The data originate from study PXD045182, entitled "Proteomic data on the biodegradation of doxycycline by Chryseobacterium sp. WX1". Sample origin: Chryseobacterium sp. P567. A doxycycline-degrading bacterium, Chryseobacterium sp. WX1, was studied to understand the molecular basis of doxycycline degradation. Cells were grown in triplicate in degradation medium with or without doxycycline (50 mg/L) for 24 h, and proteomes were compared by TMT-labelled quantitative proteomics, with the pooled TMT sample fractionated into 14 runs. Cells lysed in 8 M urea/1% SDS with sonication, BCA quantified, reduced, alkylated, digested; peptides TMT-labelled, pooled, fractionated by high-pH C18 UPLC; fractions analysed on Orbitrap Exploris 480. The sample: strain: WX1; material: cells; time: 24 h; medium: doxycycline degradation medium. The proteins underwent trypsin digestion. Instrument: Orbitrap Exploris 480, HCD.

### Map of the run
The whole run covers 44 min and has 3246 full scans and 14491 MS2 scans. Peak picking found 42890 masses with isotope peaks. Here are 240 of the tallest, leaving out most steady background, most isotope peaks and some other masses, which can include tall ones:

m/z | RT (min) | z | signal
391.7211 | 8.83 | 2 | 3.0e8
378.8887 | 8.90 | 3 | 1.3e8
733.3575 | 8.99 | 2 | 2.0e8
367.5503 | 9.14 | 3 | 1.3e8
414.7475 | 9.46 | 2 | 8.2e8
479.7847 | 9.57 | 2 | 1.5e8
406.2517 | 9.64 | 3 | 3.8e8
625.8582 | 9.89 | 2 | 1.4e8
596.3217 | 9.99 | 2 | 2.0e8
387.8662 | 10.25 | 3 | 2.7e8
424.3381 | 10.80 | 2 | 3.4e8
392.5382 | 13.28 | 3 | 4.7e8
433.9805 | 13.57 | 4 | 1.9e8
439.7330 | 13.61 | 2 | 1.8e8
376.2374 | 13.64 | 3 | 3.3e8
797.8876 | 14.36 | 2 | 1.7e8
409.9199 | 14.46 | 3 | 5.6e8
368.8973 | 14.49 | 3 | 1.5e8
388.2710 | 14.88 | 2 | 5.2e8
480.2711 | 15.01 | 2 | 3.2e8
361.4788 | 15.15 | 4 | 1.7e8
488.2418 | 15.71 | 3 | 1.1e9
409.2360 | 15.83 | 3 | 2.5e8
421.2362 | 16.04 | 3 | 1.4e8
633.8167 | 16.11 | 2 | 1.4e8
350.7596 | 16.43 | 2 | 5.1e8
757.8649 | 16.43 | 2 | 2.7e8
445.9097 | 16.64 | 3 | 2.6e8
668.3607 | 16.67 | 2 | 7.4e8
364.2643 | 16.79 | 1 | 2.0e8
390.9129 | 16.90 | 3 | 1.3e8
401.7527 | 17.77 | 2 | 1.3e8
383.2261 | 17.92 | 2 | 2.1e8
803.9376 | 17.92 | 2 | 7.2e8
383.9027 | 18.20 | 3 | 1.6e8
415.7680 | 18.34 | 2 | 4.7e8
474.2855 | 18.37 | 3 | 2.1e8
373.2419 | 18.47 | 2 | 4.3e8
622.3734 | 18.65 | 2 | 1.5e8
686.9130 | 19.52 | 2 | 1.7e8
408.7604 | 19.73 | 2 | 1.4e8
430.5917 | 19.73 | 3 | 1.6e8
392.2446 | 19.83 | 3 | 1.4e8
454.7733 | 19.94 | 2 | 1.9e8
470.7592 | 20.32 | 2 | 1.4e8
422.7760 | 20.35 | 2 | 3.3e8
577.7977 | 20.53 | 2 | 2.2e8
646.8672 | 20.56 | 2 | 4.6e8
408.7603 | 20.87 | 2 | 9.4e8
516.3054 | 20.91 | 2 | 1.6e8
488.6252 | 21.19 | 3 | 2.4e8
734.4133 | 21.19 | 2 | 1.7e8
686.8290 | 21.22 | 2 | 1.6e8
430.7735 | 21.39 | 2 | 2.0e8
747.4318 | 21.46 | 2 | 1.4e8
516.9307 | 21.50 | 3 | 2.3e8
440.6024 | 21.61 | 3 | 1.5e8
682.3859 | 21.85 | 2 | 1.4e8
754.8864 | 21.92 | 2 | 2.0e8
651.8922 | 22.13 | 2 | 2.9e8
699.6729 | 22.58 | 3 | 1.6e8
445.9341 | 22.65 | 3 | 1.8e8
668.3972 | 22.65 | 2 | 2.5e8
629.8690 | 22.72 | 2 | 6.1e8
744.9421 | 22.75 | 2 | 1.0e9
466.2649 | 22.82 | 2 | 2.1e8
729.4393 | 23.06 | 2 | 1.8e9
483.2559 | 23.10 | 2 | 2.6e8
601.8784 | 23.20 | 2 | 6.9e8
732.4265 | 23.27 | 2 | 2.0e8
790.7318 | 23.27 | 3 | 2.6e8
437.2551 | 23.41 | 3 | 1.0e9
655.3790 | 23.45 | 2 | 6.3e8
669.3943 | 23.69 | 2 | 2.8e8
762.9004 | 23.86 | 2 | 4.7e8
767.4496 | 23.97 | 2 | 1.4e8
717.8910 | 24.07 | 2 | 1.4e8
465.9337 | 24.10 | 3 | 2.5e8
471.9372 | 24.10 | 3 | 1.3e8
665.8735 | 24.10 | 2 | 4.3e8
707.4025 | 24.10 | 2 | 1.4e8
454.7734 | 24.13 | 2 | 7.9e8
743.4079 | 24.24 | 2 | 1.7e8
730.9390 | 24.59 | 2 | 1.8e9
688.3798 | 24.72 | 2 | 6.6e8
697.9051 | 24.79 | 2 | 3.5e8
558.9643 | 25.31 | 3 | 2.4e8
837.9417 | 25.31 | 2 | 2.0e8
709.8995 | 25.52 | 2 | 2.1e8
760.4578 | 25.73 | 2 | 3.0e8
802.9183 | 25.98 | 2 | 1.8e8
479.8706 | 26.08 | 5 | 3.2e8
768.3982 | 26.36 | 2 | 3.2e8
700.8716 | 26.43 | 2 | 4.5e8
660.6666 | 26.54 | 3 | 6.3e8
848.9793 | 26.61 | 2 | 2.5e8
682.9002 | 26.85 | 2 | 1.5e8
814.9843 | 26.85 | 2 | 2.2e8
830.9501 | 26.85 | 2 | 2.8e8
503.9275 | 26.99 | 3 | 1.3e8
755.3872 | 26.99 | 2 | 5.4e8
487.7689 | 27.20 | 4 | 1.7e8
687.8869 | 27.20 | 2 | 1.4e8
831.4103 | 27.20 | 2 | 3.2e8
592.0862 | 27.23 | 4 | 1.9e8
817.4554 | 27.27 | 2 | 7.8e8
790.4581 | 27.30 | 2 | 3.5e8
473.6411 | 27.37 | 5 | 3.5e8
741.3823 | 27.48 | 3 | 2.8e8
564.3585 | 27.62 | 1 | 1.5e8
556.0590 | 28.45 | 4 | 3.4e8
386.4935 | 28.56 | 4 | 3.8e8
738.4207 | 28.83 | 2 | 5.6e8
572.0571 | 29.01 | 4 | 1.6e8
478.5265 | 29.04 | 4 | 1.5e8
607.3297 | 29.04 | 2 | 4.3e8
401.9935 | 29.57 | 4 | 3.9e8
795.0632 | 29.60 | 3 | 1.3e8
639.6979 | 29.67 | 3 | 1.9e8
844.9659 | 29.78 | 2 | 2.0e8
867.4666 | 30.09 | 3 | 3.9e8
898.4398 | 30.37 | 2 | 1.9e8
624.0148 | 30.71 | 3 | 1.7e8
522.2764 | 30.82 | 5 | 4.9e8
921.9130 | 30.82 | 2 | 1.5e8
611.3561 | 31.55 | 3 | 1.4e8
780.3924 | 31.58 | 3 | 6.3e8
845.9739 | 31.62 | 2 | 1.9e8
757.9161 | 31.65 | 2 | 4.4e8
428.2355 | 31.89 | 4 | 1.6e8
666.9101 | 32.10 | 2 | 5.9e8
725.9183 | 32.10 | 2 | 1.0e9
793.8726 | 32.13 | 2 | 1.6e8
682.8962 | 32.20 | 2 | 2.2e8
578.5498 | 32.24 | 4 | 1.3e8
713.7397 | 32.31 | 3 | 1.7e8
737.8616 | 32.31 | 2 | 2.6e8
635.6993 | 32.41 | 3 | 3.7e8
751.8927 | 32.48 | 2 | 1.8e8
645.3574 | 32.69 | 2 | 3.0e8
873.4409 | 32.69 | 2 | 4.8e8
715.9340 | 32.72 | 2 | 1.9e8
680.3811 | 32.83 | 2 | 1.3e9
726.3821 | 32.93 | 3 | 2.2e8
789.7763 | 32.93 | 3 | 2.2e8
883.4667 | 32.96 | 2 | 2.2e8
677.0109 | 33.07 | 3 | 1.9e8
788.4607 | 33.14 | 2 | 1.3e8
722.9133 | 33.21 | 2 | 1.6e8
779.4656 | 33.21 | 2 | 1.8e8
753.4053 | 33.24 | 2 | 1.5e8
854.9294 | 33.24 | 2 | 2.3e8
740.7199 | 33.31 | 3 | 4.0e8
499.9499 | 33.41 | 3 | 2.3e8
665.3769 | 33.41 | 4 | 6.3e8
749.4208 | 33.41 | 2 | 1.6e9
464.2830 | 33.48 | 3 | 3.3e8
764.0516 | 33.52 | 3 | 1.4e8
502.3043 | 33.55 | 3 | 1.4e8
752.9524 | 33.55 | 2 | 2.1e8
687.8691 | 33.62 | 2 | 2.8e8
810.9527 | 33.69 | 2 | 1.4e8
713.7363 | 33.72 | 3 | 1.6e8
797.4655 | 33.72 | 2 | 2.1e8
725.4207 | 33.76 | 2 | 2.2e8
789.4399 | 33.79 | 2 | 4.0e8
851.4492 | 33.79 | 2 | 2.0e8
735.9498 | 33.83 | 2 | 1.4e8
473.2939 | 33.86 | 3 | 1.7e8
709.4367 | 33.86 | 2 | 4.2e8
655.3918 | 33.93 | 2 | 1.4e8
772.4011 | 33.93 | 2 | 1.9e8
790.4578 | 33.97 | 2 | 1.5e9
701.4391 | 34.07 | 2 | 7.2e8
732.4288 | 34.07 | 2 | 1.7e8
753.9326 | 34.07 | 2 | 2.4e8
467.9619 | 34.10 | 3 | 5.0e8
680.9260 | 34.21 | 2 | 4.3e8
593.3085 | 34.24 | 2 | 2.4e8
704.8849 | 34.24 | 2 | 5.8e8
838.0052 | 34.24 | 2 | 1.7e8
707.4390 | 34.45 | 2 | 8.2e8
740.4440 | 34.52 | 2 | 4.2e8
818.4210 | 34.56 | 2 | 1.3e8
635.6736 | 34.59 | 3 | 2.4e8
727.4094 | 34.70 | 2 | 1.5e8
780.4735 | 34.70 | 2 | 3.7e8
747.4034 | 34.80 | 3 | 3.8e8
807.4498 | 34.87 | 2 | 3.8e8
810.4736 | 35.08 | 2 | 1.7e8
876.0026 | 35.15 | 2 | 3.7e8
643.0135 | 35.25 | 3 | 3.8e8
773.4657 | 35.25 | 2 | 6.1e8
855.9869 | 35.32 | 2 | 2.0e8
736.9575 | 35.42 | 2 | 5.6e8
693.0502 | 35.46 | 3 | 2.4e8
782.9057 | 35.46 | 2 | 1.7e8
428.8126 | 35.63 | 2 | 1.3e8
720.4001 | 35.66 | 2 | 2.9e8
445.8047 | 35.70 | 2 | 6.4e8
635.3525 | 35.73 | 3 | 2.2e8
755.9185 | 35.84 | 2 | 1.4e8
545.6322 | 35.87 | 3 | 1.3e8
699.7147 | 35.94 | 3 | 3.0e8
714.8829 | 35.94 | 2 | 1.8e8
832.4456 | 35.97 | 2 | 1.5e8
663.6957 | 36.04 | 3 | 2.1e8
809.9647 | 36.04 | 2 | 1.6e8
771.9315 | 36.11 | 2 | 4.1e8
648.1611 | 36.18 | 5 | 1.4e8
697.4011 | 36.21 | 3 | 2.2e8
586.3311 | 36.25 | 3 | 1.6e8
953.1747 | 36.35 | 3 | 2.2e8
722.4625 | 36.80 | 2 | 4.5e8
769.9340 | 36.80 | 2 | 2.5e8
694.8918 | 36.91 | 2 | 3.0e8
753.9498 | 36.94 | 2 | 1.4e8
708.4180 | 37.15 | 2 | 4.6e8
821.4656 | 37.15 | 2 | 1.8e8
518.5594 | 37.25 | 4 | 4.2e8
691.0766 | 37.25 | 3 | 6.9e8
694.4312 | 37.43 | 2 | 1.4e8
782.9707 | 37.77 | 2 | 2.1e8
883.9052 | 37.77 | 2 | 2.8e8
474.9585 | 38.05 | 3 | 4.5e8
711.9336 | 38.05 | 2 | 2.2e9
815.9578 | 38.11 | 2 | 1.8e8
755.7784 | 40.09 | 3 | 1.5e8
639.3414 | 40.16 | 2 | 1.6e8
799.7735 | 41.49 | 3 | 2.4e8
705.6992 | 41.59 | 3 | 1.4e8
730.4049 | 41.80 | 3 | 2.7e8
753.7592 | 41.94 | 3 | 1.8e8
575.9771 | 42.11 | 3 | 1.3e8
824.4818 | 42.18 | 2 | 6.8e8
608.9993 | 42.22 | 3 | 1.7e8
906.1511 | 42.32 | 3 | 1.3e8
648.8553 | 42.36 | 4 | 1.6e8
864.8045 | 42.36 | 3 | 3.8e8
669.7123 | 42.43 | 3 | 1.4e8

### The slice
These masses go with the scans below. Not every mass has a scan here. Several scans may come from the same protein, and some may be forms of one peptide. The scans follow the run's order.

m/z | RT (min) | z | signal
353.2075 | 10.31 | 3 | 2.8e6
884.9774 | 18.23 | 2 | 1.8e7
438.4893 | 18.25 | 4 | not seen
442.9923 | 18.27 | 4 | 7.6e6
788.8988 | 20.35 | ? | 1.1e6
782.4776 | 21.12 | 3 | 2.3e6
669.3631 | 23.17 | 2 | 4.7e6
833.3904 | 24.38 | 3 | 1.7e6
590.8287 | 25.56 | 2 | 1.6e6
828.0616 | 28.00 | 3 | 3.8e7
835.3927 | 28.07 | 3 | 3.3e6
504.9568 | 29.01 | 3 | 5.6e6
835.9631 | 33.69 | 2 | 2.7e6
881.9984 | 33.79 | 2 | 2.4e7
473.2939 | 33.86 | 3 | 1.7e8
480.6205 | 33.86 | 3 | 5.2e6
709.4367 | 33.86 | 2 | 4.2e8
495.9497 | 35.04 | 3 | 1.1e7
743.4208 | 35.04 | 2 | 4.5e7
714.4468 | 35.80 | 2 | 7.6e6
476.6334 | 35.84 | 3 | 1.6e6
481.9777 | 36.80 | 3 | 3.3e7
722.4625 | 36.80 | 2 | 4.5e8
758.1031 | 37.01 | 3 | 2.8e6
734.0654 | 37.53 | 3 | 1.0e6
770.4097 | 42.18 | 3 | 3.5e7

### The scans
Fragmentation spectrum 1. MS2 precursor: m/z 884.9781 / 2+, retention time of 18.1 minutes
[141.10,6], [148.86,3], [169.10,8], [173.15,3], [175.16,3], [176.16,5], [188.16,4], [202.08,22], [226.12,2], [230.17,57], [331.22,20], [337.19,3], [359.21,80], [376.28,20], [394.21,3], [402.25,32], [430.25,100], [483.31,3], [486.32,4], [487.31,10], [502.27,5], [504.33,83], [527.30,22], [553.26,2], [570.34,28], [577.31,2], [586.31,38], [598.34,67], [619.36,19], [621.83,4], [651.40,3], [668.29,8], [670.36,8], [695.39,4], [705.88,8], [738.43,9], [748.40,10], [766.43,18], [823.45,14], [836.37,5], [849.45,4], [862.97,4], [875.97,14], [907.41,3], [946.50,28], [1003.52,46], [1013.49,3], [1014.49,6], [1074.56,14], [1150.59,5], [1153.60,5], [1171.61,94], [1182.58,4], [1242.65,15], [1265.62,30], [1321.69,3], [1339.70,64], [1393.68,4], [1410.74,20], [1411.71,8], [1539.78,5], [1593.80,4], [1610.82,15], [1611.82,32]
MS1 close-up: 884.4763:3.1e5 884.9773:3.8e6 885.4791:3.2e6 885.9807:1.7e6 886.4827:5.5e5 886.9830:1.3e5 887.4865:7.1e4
Peaks accounted for:
- b2, 430.25
- y9, 1171.61
- y2, 504.33
- b1, 359.21
- b4, 598.34
- y11, 1339.70
- intact tag, 230.17
- y7, 1003.52
- y9++, 586.31
- a2, 402.25
- b11, 1265.62
- a4, 570.34
- y6, 946.50
- b3, 527.30
- y1, 376.28
- y12, 1410.74
- a1, 331.22
- y3, 619.36
- b6, 766.43
- y10, 1242.65
- y8, 1074.56
- b7, 823.45
- precursor-H2O++, 875.97
- y2-NH3, 487.31
- y4, 748.40
- a6, 738.43
- y12++, 705.88
- y11++, 670.36
- internal AP, 169.10
- internal AP-CO, 141.10
- y9-H2O, 1153.60
- y7++, 502.27
- b10, 1150.59
- y10++, 621.83
- y2-H2O, 486.32
- b12, 1393.68
- y5, 849.45
- b5, 695.39
- y11-H2O, 1321.69
- internal APAP, 337.19
- internal PAPAG, 394.21
- y9-H2O++, 577.31
- internal PAGPTE, 553.26
- internal PAG, 226.12
Call: [+229.1629]-EAPAPAGPTEDQK[+229.1629] - near certain

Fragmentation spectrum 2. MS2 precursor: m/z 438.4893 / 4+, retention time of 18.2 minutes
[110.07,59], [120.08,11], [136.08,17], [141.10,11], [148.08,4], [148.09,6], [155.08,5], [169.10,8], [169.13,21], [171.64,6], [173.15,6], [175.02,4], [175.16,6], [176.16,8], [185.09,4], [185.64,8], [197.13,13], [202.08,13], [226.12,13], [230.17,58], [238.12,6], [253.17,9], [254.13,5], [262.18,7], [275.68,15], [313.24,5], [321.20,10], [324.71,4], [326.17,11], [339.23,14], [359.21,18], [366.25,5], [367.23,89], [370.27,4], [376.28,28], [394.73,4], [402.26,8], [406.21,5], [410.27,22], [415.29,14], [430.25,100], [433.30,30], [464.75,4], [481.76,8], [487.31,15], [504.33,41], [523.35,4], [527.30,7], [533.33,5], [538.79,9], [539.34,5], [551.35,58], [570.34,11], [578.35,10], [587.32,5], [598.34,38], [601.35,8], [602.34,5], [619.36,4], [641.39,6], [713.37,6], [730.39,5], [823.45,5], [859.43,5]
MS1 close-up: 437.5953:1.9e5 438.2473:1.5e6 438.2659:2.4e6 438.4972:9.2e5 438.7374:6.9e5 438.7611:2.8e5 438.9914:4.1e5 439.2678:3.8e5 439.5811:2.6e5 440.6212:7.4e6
Relative to scan 1, this peptide measures about 18.01 Da lighter. The peaks in common include that scan's b1, b2, b3, b4, b7, y1, y2 and y3.
Peaks accounted for:
- b2, 430.25
- intact tag, 230.17
- y2, 504.33
- b4, 598.34
- y1, 376.28
- b1, 359.21
- y2-NH3, 487.31
- internal PAG, 226.12
- a4, 570.34
- y3-H2O, 601.35
- a2, 402.26
- b3, 527.30
- internal GPT[-18.0106], 238.12
- y4-H2O, 730.39
- y3-NH3, 602.34
- internal PAGPT[-18.0106], 406.21
- b7, 823.45
- y3, 619.36
- y6++, 464.75
Call: [+229.1629]-EAPAPAGPT[-18.0106]EDQK[+229.1629] - toss-up; [+229.1629]-EAPAPAGPTE[-18.0106]DQK[+229.1629] - long shot

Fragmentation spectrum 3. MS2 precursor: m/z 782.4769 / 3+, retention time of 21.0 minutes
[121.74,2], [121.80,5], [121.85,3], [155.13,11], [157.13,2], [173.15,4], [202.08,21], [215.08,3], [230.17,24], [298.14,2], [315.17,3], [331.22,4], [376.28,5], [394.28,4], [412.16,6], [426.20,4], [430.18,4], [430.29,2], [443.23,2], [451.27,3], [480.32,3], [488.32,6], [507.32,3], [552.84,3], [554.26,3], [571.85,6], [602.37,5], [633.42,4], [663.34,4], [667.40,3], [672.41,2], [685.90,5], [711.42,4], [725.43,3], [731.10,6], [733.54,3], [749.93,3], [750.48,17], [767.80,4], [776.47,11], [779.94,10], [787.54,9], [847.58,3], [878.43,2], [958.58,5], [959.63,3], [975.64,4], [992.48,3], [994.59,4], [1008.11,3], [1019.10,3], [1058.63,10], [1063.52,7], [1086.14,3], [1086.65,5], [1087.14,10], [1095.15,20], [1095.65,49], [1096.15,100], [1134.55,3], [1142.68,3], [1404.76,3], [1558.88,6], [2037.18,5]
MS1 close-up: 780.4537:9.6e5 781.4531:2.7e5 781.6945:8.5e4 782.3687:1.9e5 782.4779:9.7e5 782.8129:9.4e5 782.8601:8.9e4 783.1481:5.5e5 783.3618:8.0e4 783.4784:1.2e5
Peaks accounted for:
- intact tag, 230.17
- precursor-H2O+++, 776.47
- y9++, 779.94
- b3, 787.54
- y4++, 488.32
- b6++, 571.85
- y9, 1558.88
- y6++, 602.37
- y1, 376.28
- y10++, 958.58
- b8++, 685.90
- b1, 331.22
- b3++, 394.28
- y4, 975.64
- b5++, 507.32
- b6, 1142.68
- y3, 847.58
- y5++, 552.84
- y11++, 1008.11
- b9++, 749.93
- y2, 733.54
- b2, 430.29
- y11+++, 672.41
Call: [+229.1629]-TVK[+229.1629]PEEVEQNK[+229.1629]K[+229.1629] - near certain

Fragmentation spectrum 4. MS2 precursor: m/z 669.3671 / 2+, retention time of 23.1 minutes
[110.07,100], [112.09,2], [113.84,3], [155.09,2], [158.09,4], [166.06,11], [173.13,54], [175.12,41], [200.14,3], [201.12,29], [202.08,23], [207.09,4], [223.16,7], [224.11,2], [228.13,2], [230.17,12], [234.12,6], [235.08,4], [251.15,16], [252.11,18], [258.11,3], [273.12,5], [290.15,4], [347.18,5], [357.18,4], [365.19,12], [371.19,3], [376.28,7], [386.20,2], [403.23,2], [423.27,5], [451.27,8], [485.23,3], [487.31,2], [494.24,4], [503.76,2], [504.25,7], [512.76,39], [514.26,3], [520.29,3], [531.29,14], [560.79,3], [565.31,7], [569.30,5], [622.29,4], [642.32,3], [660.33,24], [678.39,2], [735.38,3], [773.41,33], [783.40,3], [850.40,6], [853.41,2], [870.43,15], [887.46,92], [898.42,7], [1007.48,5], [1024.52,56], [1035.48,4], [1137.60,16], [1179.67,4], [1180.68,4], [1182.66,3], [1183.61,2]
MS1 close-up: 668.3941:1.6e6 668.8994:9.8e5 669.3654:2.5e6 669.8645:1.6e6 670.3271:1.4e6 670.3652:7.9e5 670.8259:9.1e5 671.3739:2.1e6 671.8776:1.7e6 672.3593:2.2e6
Peaks accounted for:
- Imm-H, 110.07
- y7, 887.46
- y8, 1024.52
- a2, 173.13
- y1, 175.12
- y8++, 512.76
- y6, 773.41
- b2, 201.12
- y5, 660.33
- internal HN, 252.11
- y9, 1137.60
- internal IH, 251.15
- y7-NH3, 870.43
- y4, 531.29
- internal IHN, 365.19
- b4, 451.27
- y8-NH3++, 504.25
- internal IH-CO, 223.16
- b5, 565.31
- y8-NH3, 1007.48
- a4, 423.27
- y9++, 569.30
- y2-NH3, 273.12
- internal HNIE, 494.24
- internal NIE, 357.18
- y2, 290.15
- y1-NH3, 158.09
- internal NIEQ, 485.23
- internal EQ, 258.11
- internal NI-CO, 200.14
- y4-NH3, 514.26
- internal IEQ, 371.19
- y5-H2O, 642.32
- y9-NH3++, 560.79
- y8-H2O++, 503.76
- y3, 403.23
- Imm-R-NH3, 112.09
- internal NI, 228.13
- b6, 678.39
- internal HN-CO, 224.11
- y3-NH3, 386.20
Call: SIIHNIEQIDR - very likely

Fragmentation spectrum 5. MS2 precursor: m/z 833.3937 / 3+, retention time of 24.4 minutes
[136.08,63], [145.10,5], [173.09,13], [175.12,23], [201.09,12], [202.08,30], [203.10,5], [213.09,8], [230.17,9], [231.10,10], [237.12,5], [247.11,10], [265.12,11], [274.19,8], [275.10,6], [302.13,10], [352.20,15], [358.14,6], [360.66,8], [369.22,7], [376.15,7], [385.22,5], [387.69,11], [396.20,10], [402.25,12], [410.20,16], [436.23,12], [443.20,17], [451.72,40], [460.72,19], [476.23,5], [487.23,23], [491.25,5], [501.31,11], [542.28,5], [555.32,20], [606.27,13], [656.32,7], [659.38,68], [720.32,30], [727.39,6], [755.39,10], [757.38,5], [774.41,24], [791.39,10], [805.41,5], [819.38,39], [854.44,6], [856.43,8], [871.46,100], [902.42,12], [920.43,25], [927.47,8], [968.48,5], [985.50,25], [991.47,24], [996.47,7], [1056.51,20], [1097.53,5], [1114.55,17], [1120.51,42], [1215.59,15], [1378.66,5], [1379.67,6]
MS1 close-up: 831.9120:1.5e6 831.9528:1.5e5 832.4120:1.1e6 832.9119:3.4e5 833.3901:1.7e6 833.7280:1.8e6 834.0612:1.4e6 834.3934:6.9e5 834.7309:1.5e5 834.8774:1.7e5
Peaks accounted for:
- y8, 871.46
- y6, 659.38
- Imm-Y, 136.08
- b8, 1120.51
- b5, 819.38
- b4, 720.32
- y9, 985.50
- b6, 920.43
- b7, 991.47
- y7, 774.41
- y1, 175.12
- b8-CH4SO, 1056.51
- y10, 1114.55
- y11, 1215.59
- internal TA, 173.09
- b3, 606.27
- b6-H2O, 902.42
- y8++, 436.23
- internal AE, 201.09
- y3, 402.25
- internal YT, 265.12
- y4, 501.31
- b5-CH4SO, 755.39
- internal TE, 231.10
- a5, 791.39
- internal YT-H2O, 247.11
- internal TAE, 302.13
- intact tag, 230.17
- b6-CH4SO, 856.43
- b7-CH4SO, 927.47
- y2, 274.19
- internal PD, 213.09
- b4-CH4SO, 656.32
- y12 13C, 1379.67
- y8-NH3, 854.44
- b3-CH4SO, 542.28
- internal YT-CO, 237.12
- internal TE-CO, 203.10
- y10-NH3, 1097.53
- y9-NH3, 968.48
- y3-NH3, 385.22
- y12, 1378.66
- internal TA-CO, 145.10
- y7-NH3, 757.38
- b2, 491.25
Call: [+229.1629]-NM[+15.9949]DNVTAEYTENPDGTVQVR - near certain

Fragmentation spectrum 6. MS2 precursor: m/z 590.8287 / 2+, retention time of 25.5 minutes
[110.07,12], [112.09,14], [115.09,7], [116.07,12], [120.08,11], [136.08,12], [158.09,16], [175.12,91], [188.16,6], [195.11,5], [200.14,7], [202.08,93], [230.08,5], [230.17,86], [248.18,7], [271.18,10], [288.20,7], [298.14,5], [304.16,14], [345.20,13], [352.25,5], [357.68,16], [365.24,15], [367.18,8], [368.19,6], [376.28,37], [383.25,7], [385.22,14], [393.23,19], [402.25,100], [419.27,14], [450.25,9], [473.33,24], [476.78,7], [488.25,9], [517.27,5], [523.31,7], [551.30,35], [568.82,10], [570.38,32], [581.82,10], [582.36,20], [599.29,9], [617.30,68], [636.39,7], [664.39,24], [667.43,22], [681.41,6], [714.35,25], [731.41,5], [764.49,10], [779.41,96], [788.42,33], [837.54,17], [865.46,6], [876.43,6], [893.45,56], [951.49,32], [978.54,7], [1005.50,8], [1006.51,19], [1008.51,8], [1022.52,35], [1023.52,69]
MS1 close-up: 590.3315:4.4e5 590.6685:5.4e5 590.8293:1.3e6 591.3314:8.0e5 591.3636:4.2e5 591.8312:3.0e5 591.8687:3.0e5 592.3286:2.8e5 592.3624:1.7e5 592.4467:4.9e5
Peaks accounted for:
- y3, 402.25
- b5, 779.41
- y1, 175.12
- intact tag, 230.17
- b6, 893.45
- b3, 551.30
- y7, 788.42
- b4, 664.39
- b1, 393.23
- y1-NH3, 158.09
- a1, 365.24
- Imm-R-NH3, 112.09
- y3-NH3, 385.22
- Imm-Y, 136.08
- y2-NH3, 271.18
- precursor-H2O++, 581.82
- b2, 450.25
- a3, 523.31
- a4, 636.39
- y2, 288.20
- a6, 865.46
- b6-NH3, 876.43
- internal DN, 230.08
- y6, 731.41
Call: [+229.1629]-YGTLDNLR - near certain
Probable co-eluting peptide: [+229.1629]-EEEPPPPPPPPK[+229.1629] (3+), giving y1 376.28, y2 473.33, b2 488.25, y3 570.38, b3 617.30, y4 667.43, b4 714.35, y5 764.49

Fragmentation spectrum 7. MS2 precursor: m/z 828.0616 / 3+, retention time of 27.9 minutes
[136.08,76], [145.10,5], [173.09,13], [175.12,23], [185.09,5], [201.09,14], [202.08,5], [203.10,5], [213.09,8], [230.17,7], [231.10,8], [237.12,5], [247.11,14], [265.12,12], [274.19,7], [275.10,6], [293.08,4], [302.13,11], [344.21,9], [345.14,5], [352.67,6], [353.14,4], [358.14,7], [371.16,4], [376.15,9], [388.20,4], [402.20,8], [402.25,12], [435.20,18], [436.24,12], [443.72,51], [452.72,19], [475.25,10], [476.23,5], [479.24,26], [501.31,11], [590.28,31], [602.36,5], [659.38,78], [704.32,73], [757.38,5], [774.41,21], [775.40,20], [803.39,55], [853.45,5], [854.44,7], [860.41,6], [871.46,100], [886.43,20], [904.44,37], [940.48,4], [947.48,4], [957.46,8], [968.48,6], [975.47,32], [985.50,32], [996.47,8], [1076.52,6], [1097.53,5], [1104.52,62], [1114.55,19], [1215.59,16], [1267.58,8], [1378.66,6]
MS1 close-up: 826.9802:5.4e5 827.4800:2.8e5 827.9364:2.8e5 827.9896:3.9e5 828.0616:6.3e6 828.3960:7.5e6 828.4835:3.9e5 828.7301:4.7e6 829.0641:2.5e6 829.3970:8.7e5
Relative to scan 5, the neutral mass is about 16.00 Da lighter. Recurring here: that scan's y6, y7, y8, y8++, y9, y10, y11 and y12. Moved by the same mass: that scan's b2 to 475.25, b3 to 590.28, b4 to 704.32, b5 to 803.39, b6 to 904.44.
Peaks accounted for:
- y8, 871.46
- y6, 659.38
- Imm-Y, 136.08
- b4, 704.32
- b8, 1104.52
- b5, 803.39
- b6, 904.44
- y9, 985.50
- b7, 975.47
- b3, 590.28
- y1, 175.12
- y7, 774.41
- b6-H2O, 886.43
- a5, 775.40
- y10, 1114.55
- y11, 1215.59
- internal AE, 201.09
- internal YT-H2O, 247.11
- internal TA, 173.09
- y8++, 436.24
- y3, 402.25
- internal YT, 265.12
- y4, 501.31
- internal TAE, 302.13
- b2, 475.25
- b1, 344.21
- internal TE, 231.10
- b7-H2O, 957.46
- internal PD, 213.09
- b9, 1267.58
- y2, 274.19
- y8-NH3, 854.44
- intact tag, 230.17
- a8, 1076.52
- y9-NH3, 968.48
- y12, 1378.66
- y8-H2O, 853.45
- internal YT-CO, 237.12
- y7-NH3, 757.38
- internal TA-CO, 145.10
- internal TE-CO, 203.10
- y5, 602.36
- internal TEN, 345.14
- internal PD-CO, 185.09
- y10-NH3, 1097.53
- internal PDGT, 371.16
- a7, 947.48
Call: [+229.1629]-NMDNVTAEYTENPDGTVQVR - near certain

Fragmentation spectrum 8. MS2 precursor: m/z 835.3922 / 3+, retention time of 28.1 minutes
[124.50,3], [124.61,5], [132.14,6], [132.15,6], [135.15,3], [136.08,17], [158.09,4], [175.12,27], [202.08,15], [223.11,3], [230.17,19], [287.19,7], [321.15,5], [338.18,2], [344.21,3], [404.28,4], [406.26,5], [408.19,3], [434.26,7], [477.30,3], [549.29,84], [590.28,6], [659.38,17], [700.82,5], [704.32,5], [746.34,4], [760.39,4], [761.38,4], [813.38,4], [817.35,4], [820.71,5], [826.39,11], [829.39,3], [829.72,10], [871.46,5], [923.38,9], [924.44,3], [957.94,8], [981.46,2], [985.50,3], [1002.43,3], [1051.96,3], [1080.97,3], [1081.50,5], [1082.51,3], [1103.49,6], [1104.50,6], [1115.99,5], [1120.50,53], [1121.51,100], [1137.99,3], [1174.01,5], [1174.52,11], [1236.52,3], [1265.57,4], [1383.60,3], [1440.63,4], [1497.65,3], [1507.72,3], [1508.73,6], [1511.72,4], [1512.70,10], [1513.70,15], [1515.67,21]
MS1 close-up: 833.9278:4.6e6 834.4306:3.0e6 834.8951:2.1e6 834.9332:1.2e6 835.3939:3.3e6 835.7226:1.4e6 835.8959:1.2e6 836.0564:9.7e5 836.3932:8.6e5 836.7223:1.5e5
Peaks accounted for: no assignments
Call: unknown

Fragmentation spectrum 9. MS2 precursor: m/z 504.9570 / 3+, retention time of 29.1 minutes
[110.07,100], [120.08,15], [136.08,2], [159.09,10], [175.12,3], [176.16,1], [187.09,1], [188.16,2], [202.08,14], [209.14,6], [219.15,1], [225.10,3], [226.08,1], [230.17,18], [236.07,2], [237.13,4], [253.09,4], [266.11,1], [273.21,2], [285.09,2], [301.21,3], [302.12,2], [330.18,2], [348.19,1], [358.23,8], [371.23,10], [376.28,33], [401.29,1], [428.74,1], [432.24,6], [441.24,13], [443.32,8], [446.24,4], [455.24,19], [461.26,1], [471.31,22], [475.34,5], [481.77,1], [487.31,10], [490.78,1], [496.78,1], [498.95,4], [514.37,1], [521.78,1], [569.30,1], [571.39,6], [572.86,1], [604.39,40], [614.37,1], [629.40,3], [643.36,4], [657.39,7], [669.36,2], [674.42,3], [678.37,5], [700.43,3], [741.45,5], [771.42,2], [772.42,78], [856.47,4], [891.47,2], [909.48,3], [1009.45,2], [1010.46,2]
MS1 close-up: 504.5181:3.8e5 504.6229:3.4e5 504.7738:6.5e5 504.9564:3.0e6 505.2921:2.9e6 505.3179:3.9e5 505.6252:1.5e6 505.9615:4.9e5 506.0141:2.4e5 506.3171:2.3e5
Peaks accounted for:
- Imm-H, 110.07
- b5, 772.42
- y3, 604.39
- y1, 376.28
- b3, 471.31
- b6++, 455.24
- intact tag, 230.17
- Imm-W, 159.09
- y4++, 371.23
- y2-H2O, 487.31
- b2, 358.23
- a3, 443.32
- b4, 657.39
- internal HV-CO, 209.14
- y4, 741.45
- internal DH, 253.09
- y5, 856.47
- precursor-H2O+++, 498.95
- b6-H2O++, 446.24
- internal HV, 237.13
- internal DH-CO, 225.10
- b6, 909.48
- a4, 629.40
- b1, 301.21
- b6-H2O, 891.47
- a1, 273.21
- internal WD, 302.12
- y5++, 428.74
- b8++, 569.30
- y6++, 521.78
Call: [+229.1629]-AGIWDHVEK[+229.1629] - near certain

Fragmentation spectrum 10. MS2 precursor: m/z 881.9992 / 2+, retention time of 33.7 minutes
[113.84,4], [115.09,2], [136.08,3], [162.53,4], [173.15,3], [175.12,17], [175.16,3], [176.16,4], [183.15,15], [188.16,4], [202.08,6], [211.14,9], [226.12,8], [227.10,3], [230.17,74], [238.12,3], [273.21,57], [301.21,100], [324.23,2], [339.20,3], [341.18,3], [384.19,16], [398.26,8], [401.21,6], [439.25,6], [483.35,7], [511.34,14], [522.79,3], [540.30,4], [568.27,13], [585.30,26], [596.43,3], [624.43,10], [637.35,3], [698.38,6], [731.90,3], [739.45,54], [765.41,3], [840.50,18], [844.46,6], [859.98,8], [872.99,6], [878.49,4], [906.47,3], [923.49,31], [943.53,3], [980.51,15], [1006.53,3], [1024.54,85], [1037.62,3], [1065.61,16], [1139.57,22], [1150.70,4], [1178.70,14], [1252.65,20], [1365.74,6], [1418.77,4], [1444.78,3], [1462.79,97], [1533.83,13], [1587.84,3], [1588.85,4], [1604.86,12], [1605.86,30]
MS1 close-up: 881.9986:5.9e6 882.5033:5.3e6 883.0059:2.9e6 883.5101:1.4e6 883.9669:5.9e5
Peaks accounted for:
- b1, 301.21
- y13, 1462.79
- y9, 1024.54
- intact tag, 230.17
- a1, 273.21
- b5, 739.45
- y8, 923.49
- y5, 585.30
- y10, 1139.57
- y11, 1252.65
- b6, 840.50
- y1, 175.12
- b8, 1065.61
- y3-NH3, 384.19
- internal PI-CO, 183.15
- b3, 511.34
- b9, 1178.70
- y5-NH3, 568.27
- b4, 624.43
- internal PI, 211.14
- internal PQ, 226.12
- b2, 398.26
- a3, 483.35
- precursor-H2O++, 872.99
- internal PILD, 439.25
- y3, 401.21
- y12, 1365.74
- y6, 698.38
- a9, 1150.70
- internal PILDT, 540.30
- y13++, 731.90
- a4, 596.43
- y9-H2O, 1006.53
- internal PE, 227.10
- a8, 1037.62
- internal PQI, 339.20
- y13-H2O, 1444.78
- y8-NH3, 906.47
- internal PILDTP, 637.35
- internal PIL, 324.23
Call: [+229.1629]-APILDTPQIPSPER - near certain

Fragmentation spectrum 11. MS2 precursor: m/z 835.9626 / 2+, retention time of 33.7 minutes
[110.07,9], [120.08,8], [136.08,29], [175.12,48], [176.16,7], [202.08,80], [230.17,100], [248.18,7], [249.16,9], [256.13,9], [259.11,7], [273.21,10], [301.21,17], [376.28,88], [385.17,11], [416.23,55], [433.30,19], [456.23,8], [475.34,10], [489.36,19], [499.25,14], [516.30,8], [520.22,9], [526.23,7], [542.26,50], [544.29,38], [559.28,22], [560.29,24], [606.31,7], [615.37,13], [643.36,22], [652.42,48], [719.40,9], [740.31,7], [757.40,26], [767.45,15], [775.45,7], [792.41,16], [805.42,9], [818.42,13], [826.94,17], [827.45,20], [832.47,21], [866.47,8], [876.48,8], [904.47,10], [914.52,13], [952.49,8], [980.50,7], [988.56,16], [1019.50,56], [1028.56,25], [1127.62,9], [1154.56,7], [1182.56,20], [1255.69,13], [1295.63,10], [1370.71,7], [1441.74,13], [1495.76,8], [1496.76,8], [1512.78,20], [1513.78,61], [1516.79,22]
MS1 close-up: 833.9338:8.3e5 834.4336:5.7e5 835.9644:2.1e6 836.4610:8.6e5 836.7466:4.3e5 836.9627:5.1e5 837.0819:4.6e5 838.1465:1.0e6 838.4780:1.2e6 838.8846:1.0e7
Peaks accounted for:
- intact tag, 230.17
- y1, 376.28
- b7, 1019.50
- b2, 416.23
- y3, 652.42
- b3, 544.29
- Imm-Y, 136.08
- b5, 757.40
- y6, 1028.56
- b4, 643.36
- b8, 1182.56
- precursor-NH3++, 827.45
- y2, 489.36
- b1, 301.21
- y4, 767.45
- y8, 1255.69
- a4, 615.37
- y5, 914.52
- a1, 273.21
- b9, 1295.63
- b6, 904.47
- y7, 1127.62
- Imm-F, 120.08
- a3, 516.30
- a6, 876.48
- y9, 1370.71
- a8, 1154.56
Call: [+229.1629]-ADQVNFDYIK[+229.1629] - near certain

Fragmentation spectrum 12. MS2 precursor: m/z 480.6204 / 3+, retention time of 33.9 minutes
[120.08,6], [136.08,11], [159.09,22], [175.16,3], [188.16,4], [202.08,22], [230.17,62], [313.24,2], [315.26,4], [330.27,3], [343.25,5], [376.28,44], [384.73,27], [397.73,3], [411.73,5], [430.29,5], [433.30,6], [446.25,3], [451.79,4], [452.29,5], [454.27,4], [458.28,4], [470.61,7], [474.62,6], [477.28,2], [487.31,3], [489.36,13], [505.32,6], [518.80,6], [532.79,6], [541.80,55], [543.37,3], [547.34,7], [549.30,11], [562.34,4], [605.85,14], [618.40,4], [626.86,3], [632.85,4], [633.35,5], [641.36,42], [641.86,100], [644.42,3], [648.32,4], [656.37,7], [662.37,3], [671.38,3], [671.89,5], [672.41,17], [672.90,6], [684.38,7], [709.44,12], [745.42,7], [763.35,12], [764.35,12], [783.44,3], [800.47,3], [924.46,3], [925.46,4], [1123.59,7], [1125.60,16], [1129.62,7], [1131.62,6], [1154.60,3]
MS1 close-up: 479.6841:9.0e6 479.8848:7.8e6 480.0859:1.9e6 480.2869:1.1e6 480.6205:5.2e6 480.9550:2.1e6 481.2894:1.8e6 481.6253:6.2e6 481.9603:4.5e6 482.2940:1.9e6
Peaks accounted for:
- intact tag, 230.17
- y1, 376.28
- y4++, 384.73
- b4, 672.41
- y7++, 549.30
- precursor-H2O+++, 474.62
- b1, 343.25
- b2, 430.29
- a1, 315.26
- b5-NH3, 783.44
- b3, 543.37
- b5, 800.47
Call: [+229.1629]-LSLEQIEK[+229.1629], carrying a sodium ion in place of a proton (+21.982 Da) at an undetermined site - very likely; [+229.1629]-LSLEQEIK[+229.1629] + a sodium ion in place of a proton (+21.982 Da) (site open) - long shot

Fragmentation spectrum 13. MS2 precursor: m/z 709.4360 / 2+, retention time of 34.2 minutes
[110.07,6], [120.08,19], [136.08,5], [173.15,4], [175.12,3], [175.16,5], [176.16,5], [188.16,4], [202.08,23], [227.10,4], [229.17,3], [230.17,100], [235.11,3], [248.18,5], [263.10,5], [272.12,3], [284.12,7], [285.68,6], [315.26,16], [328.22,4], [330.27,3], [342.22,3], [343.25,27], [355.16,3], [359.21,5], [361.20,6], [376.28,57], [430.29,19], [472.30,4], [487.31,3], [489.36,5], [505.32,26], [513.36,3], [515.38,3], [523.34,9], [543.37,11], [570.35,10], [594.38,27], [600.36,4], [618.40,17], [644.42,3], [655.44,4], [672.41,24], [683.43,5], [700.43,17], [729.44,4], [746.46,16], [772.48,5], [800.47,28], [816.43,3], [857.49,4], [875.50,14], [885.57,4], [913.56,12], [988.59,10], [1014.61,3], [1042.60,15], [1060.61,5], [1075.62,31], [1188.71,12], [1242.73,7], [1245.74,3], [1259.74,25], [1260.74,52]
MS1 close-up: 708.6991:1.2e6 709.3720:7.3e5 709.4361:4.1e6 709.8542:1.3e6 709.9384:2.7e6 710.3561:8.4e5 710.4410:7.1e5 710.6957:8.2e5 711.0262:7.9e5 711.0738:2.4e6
Against scan 12, the neutral mass is about 21.98 Da lighter. The peaks in common include that scan's b1, b2, b3, b4, b5 and y1.
Peaks accounted for:
- intact tag, 230.17
- y1, 376.28
- y7, 1075.62
- b5, 800.47
- b1, 343.25
- y2, 505.32
- b4, 672.41
- b2, 430.29
- precursor-H2O++, 700.43
- y3, 618.40
- y4, 746.46
- a1, 315.26
- b7, 1042.60
- y5, 875.50
- b6, 913.56
- b3, 543.37
- y6, 988.59
- a5, 772.48
- y5-H2O, 857.49
- y4-NH3, 729.44
- a4, 644.42
- a3, 515.38
- y2-H2O, 487.31
Call: [+229.1629]-LSLEQIEK[+229.1629] - near certain

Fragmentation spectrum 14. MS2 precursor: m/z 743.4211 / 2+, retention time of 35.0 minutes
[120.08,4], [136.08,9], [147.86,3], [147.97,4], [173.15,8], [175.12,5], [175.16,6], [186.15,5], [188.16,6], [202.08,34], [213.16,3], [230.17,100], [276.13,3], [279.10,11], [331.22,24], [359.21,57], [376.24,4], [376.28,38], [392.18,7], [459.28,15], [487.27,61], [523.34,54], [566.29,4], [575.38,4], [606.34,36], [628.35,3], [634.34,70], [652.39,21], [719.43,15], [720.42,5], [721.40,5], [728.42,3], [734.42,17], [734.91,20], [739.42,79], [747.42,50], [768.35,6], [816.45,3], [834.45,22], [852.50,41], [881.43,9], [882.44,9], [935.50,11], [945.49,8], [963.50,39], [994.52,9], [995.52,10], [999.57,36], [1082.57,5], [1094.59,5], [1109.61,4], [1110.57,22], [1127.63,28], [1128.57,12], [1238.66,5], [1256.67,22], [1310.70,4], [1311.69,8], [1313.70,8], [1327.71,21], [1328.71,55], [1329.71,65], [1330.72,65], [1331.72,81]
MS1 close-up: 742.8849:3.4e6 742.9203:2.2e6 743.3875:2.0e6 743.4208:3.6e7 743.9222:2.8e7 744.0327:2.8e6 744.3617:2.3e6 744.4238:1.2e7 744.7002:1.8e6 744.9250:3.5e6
Peaks accounted for:
- intact tag, 230.17
- y4, 739.42
- b3, 634.34
- b2, 487.27
- b1, 359.21
- y2, 523.34
- b4, 747.42
- y5, 852.50
- b6, 963.50
- y1, 376.28
- a3, 606.34
- y6, 999.57
- y7, 1127.63
- a1, 331.22
- b5, 834.45
- b7, 1110.57
- y3, 652.39
- precursor-NH3++, 734.91
- precursor-H2O++, 734.42
- a2, 459.28
- a4, 719.43
- a6, 935.50
- b6-H2O, 945.49
- a7, 1082.57
- y4-H2O, 721.40
- Imm-F, 120.08
- y7-H2O, 1109.61
- b5-H2O, 816.45
- internal QF, 276.13
Call: [+229.1629]-EQFISEFK[+229.1629] - near certain

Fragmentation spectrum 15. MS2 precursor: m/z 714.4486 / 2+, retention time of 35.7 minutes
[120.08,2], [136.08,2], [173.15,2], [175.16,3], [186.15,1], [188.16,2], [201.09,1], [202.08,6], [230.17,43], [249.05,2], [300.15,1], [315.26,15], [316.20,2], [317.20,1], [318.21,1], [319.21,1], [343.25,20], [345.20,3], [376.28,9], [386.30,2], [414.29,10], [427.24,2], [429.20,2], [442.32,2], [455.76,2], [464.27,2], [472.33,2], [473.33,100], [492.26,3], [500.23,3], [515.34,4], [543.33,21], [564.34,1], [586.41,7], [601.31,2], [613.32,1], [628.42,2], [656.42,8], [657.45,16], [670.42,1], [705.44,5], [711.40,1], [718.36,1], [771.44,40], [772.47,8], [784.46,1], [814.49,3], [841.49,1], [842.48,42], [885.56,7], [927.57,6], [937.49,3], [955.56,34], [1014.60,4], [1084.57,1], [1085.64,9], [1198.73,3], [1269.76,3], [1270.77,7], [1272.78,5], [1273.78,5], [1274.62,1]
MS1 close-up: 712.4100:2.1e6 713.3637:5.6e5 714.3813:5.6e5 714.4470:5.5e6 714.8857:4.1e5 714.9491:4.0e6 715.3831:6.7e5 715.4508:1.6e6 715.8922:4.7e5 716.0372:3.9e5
Peaks accounted for:
- y2, 473.33
- intact tag, 230.17
- b6, 842.48
- b5, 771.44
- b7, 955.56
- b3, 543.33
- b1, 343.25
- y4, 657.45
- a1, 315.26
- b2, 414.29
- y8, 1085.64
- y1, 376.28
- y5, 772.47
- b4, 656.42
- y3, 586.41
- y6, 885.56
- a7, 927.57
- precursor-H2O++, 705.44
- y7, 1014.60
- a3, 515.34
- a6, 814.49
- internal AELD, 429.20
- a4, 628.42
- a2, 386.30
- internal LDA, 300.15
- internal AE, 201.09
Call: [+229.1629]-IAELDAIPK[+229.1629] - near certain

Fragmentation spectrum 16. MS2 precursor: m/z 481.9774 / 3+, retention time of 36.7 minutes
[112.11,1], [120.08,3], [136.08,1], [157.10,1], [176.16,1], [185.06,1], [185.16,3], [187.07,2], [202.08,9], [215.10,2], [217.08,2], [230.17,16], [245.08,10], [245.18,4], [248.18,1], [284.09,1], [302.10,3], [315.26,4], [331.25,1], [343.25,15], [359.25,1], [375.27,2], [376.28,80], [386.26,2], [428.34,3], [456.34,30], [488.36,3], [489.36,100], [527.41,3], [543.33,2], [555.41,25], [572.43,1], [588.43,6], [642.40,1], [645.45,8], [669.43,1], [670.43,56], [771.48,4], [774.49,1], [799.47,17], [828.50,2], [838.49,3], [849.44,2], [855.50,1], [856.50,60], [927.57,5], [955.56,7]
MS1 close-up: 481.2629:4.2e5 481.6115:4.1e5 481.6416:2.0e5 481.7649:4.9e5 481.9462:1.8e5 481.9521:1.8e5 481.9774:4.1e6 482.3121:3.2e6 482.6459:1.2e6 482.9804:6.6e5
Peaks accounted for:
- y2, 489.36
- y1, 376.28
- b6, 856.50
- b4, 670.43
- b2, 456.34
- b3, 555.41
- b5, 799.47
- intact tag, 230.17
- b1, 343.25
- internal DE, 245.08
- y4, 645.45
- b7, 955.56
- y3, 588.43
- a7, 927.57
- a5, 771.48
- a1, 315.26
- y2++, 245.18
- b6-H2O, 838.49
- a3, 527.41
- internal DEG, 302.10
- a2, 428.34
- internal VD, 215.10
- a6, 828.50
- internal DE-CO, 217.08
- internal EG, 187.07
- internal GV, 157.10
- y5, 774.49
- y1-NH3, 359.25
- internal DEG-H2O, 284.09
Call: [+229.1629]-LLVDEGVIK[+229.1629] - toss-up; [+229.1629]-LIVDEGVIK[+229.1629] - toss-up

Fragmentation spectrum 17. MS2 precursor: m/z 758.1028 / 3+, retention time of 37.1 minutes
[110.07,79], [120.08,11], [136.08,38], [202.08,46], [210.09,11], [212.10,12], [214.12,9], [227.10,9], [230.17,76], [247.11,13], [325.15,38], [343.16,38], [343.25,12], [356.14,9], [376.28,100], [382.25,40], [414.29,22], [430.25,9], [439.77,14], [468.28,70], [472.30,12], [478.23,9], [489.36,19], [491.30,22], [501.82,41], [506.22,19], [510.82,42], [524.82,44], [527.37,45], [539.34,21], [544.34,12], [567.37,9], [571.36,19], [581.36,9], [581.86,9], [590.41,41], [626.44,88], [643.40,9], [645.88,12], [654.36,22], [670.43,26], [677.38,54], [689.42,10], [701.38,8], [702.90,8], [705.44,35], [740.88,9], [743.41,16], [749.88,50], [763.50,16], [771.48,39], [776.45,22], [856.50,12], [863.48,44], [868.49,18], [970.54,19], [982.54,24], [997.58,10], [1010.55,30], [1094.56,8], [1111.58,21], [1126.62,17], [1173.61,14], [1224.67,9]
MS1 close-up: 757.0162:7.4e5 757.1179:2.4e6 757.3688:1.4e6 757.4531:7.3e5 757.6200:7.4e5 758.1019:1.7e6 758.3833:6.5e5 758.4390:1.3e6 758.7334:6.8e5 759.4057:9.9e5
Peaks accounted for:
- y1, 376.28
- b4, 626.44
- Imm-H, 110.07
- intact tag, 230.17
- b7++, 468.28
- b3, 527.37
- b8++, 524.82
- y3, 590.41
- b5++, 382.25
- Imm-Y, 136.08
- y4, 705.44
- y6, 982.54
- b2, 414.29
- y7, 1111.58
- y2, 489.36
- y5, 868.49
- b5, 763.50
- b6++, 439.77
- b10++, 645.88
- b1, 343.25
- b9++ 13C, 581.86
- y8, 1224.67
- b9++, 581.36
- b11++, 702.90
- y7-NH3, 1094.56
Call: [+229.1629]-IAIVHN[+0.9840]GIIENYDTIK[+229.1629] - likely; [+229.1629]-IALVHN[+0.9840]GIIENYDTIK[+229.1629] - long shot

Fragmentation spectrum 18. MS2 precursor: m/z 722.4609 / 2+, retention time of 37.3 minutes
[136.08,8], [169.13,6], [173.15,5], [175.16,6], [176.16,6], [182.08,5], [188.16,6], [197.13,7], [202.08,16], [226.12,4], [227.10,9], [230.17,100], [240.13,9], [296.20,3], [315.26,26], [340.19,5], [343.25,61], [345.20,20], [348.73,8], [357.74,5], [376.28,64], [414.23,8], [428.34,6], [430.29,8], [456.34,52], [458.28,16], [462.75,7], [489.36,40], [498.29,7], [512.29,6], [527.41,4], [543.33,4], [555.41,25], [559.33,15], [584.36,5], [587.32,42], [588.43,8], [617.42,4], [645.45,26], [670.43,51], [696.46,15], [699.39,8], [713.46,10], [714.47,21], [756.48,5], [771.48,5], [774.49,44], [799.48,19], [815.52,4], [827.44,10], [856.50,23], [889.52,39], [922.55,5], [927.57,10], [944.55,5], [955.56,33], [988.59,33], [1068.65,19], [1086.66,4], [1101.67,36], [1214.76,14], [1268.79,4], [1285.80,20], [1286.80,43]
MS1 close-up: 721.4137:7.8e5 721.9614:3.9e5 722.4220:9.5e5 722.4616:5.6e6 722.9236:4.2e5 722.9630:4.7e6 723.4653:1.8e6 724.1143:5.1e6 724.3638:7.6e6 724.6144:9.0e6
Peaks accounted for:
- intact tag, 230.17
- y1, 376.28
- b1, 343.25
- b2, 456.34
- b4, 670.43
- y5, 774.49
- y2, 489.36
- y6, 889.52
- y8, 1101.67
- y7, 988.59
- b7, 955.56
- y4, 645.45
- a1, 315.26
- b3, 555.41
- b6, 856.50
- b8, 1068.65
- b5, 799.48
- a7, 927.57
- precursor-H2O++, 713.46
- y3, 588.43
- a2, 428.34
- y5-H2O, 756.48
- a5, 771.48
- a3, 527.41
Call: [+229.1629]-LLVDEGVIK[+229.1629] - toss-up; [+229.1629]-LIVDEGVIK[+229.1629] - toss-up

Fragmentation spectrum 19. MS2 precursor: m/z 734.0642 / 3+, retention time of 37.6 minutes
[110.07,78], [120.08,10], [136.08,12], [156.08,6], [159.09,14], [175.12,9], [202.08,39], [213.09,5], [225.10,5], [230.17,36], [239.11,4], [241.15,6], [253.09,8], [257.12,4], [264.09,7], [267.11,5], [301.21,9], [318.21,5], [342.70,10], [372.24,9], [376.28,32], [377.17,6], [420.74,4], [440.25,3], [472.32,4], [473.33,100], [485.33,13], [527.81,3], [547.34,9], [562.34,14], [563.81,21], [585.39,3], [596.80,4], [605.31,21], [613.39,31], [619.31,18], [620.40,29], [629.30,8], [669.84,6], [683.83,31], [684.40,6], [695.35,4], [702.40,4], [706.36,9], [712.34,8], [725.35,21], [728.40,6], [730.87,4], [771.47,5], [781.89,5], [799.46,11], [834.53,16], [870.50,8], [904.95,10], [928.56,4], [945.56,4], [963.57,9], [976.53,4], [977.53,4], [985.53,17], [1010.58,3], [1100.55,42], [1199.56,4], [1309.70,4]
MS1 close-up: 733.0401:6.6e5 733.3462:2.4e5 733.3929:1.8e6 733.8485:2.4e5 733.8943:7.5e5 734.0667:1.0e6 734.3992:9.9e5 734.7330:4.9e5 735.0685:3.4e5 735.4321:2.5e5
Peaks accounted for:
- y2, 473.33
- Imm-H, 110.07
- b8, 1100.55
- intact tag, 230.17
- y1, 376.28
- b10++, 683.83
- b4, 613.39
- y3, 620.40
- b11-H2O++, 725.35
- b9++, 619.31
- b7, 985.53
- y5, 834.53
- Imm-W, 159.09
- b3, 485.33
- b5, 799.46
- Imm-F, 120.08
- y6, 963.57
- b2, 372.24
- b1, 301.21
- internal DH, 253.09
- b6, 870.50
- precursor-NH3+++, 728.40
- internal DH-CO, 225.10
- internal HE, 267.11
- a5, 771.47
- b12-H2O++, 781.89
- y6-H2O, 945.56
- internal HE-CO, 239.11
- a4, 585.39
Call: [+229.1629]-AALQWADDHETLFPK[+229.1629] - near certain

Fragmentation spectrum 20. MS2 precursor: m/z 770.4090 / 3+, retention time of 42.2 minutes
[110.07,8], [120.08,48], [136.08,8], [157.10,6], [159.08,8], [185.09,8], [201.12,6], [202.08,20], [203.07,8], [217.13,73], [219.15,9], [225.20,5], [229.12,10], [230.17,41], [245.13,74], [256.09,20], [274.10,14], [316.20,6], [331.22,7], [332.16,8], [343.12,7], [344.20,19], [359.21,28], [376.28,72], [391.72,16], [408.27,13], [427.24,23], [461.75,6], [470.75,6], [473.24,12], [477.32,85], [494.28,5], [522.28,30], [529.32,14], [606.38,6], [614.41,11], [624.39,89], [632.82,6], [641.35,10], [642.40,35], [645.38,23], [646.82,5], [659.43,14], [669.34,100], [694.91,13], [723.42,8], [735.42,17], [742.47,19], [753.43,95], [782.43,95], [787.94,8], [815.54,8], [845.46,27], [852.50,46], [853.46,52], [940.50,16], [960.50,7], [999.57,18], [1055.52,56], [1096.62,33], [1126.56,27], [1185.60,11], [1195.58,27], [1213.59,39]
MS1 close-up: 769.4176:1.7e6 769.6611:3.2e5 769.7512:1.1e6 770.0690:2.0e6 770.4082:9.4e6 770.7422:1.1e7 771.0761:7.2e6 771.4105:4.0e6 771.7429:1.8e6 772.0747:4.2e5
Peaks accounted for:
- b3, 669.34
- b4, 782.43
- y4, 753.43
- y3, 624.39
- y2, 477.32
- internal PF, 245.13
- internal PF-CO, 217.13
- y1, 376.28
- b7, 1055.52
- b5, 853.46
- Imm-F, 120.08
- y5, 852.50
- intact tag, 230.17
- b9, 1213.59
- y7, 1096.62
- b2, 522.28
- b1, 359.21
- b8, 1126.56
- b9-H2O, 1195.58
- internal ASD-H2O, 256.09
- internal PFV, 344.20
- y6, 999.57
- y4-H2O, 735.42
- b6, 940.50
- internal ASD, 274.10
- internal PFVE, 473.24
- a9, 1185.60
- a3, 641.35
- internal VE, 229.12
- Imm-Y, 136.08
- internal AS, 159.08
- internal SPF, 332.16
- internal SD, 203.07
- internal SP, 185.09
- a1, 331.22
- y3-H2O, 606.38
- internal SP-CO, 157.10
- internal VE-CO, 201.12
- a2, 494.28
Call: [+229.1629]-EYFIASDASPFVEFTK[+229.1629] - near certain

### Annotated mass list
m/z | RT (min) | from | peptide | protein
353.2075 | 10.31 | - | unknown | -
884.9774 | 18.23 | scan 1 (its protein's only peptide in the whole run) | [+229.1629]-EAPAPAGPTEDQK[+229.1629] | mscL (rests on one peptide)
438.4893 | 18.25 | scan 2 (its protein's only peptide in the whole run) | [+229.1629]-EAPAPAGPT[-18.0106]EDQK[+229.1629] (site uncertain) | mscL (rests on one peptide)
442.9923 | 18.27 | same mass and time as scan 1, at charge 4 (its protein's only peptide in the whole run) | [+229.1629]-EAPAPAGPTEDQK[+229.1629] | mscL (rests on one peptide)
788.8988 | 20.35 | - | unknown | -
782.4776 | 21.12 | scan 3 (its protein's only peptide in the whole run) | [+229.1629]-TVK[+229.1629]PEEVEQNK[+229.1629]K[+229.1629] | Tetratricopeptide repeat protein (A0AAD1DUA5) (rests on one peptide)
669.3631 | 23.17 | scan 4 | SIIHNIEQIDR | murA
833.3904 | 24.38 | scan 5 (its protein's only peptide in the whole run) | [+229.1629]-NM[+15.9949]DNVTAEYTENPDGTVQVR | Outer membrane lipoprotein Blc (A0A411DQS0) (rests on one peptide)
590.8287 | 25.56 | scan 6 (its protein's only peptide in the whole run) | [+229.1629]-YGTLDNLR | XRE family transcriptional regulator (A0A411DK35) (rests on one peptide)
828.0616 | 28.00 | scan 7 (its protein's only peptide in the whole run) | [+229.1629]-NMDNVTAEYTENPDGTVQVR | Outer membrane lipoprotein Blc (A0A411DQS0) (rests on one peptide)
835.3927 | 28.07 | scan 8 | unknown | -
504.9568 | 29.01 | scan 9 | [+229.1629]-AGIWDHVEK[+229.1629] | glmS
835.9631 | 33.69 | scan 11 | [+229.1629]-ADQVNFDYIK[+229.1629] | murA
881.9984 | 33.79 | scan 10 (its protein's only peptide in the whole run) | [+229.1629]-APILDTPQIPSPER | Phosphoribosyl-ATP pyrophosphohydrolase (A0A411DN02) (rests on one peptide)
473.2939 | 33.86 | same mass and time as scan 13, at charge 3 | [+229.1629]-LSLEQIEK[+229.1629] | glmS
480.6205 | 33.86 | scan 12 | [+229.1629]-LSLEQIEK[+229.1629] plus a sodium ion in place of a proton (+21.982 Da), site not determined | glmS
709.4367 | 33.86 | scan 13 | [+229.1629]-LSLEQIEK[+229.1629] | glmS
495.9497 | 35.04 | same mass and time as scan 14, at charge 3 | [+229.1629]-EQFISEFK[+229.1629] | Methyltransferase domain-containing protein (A0A411DTG7)
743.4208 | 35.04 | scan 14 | [+229.1629]-EQFISEFK[+229.1629] | Methyltransferase domain-containing protein (A0A411DTG7)
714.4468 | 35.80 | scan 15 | [+229.1629]-IAELDAIPK[+229.1629] | glmS
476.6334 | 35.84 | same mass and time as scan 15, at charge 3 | [+229.1629]-IAELDAIPK[+229.1629] | glmS
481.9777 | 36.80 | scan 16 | [+229.1629]-LLVDEGVIK[+229.1629] (I or L uncertain) | glmS
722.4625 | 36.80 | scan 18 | [+229.1629]-LLVDEGVIK[+229.1629] (I or L uncertain) | glmS
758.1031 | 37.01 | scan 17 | [+229.1629]-IAIVHN[+0.9840]GIIENYDTIK[+229.1629] (I or L uncertain) | glmS
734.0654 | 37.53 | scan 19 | [+229.1629]-AALQWADDHETLFPK[+229.1629] | Methyltransferase domain-containing protein (A0A411DTG7)
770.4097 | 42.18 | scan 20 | [+229.1629]-EYFIASDASPFVEFTK[+229.1629] | glmS

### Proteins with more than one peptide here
- Scans 4 and 11: 2 peptides of UDP-N-acetylglucosamine 1-carboxyvinyltransferase (murA, A0A411DK22, Chryseobacterium indologenes). These scans cover residues 77-86 and 406-416 of its 435 residues.
- Scans 9, 12, 13, 15, 16, 17, 18 and 20: 6 peptides of Glutamine--fructose-6-phosphate aminotransferase [isomerizing] (glmS, A0A411DPV4, Chryseobacterium indologenes). These scans cover residues 96-111, 191-206, 245-252, 278-286, 288-296 and 442-450 of its 617 residues.
- Scans 14 and 19: 2 peptides of Methyltransferase domain-containing protein (EU348_21900, A0A411DTG7, Chryseobacterium indologenes). These scans cover residues 102-116 and 222-229 of its 255 residues.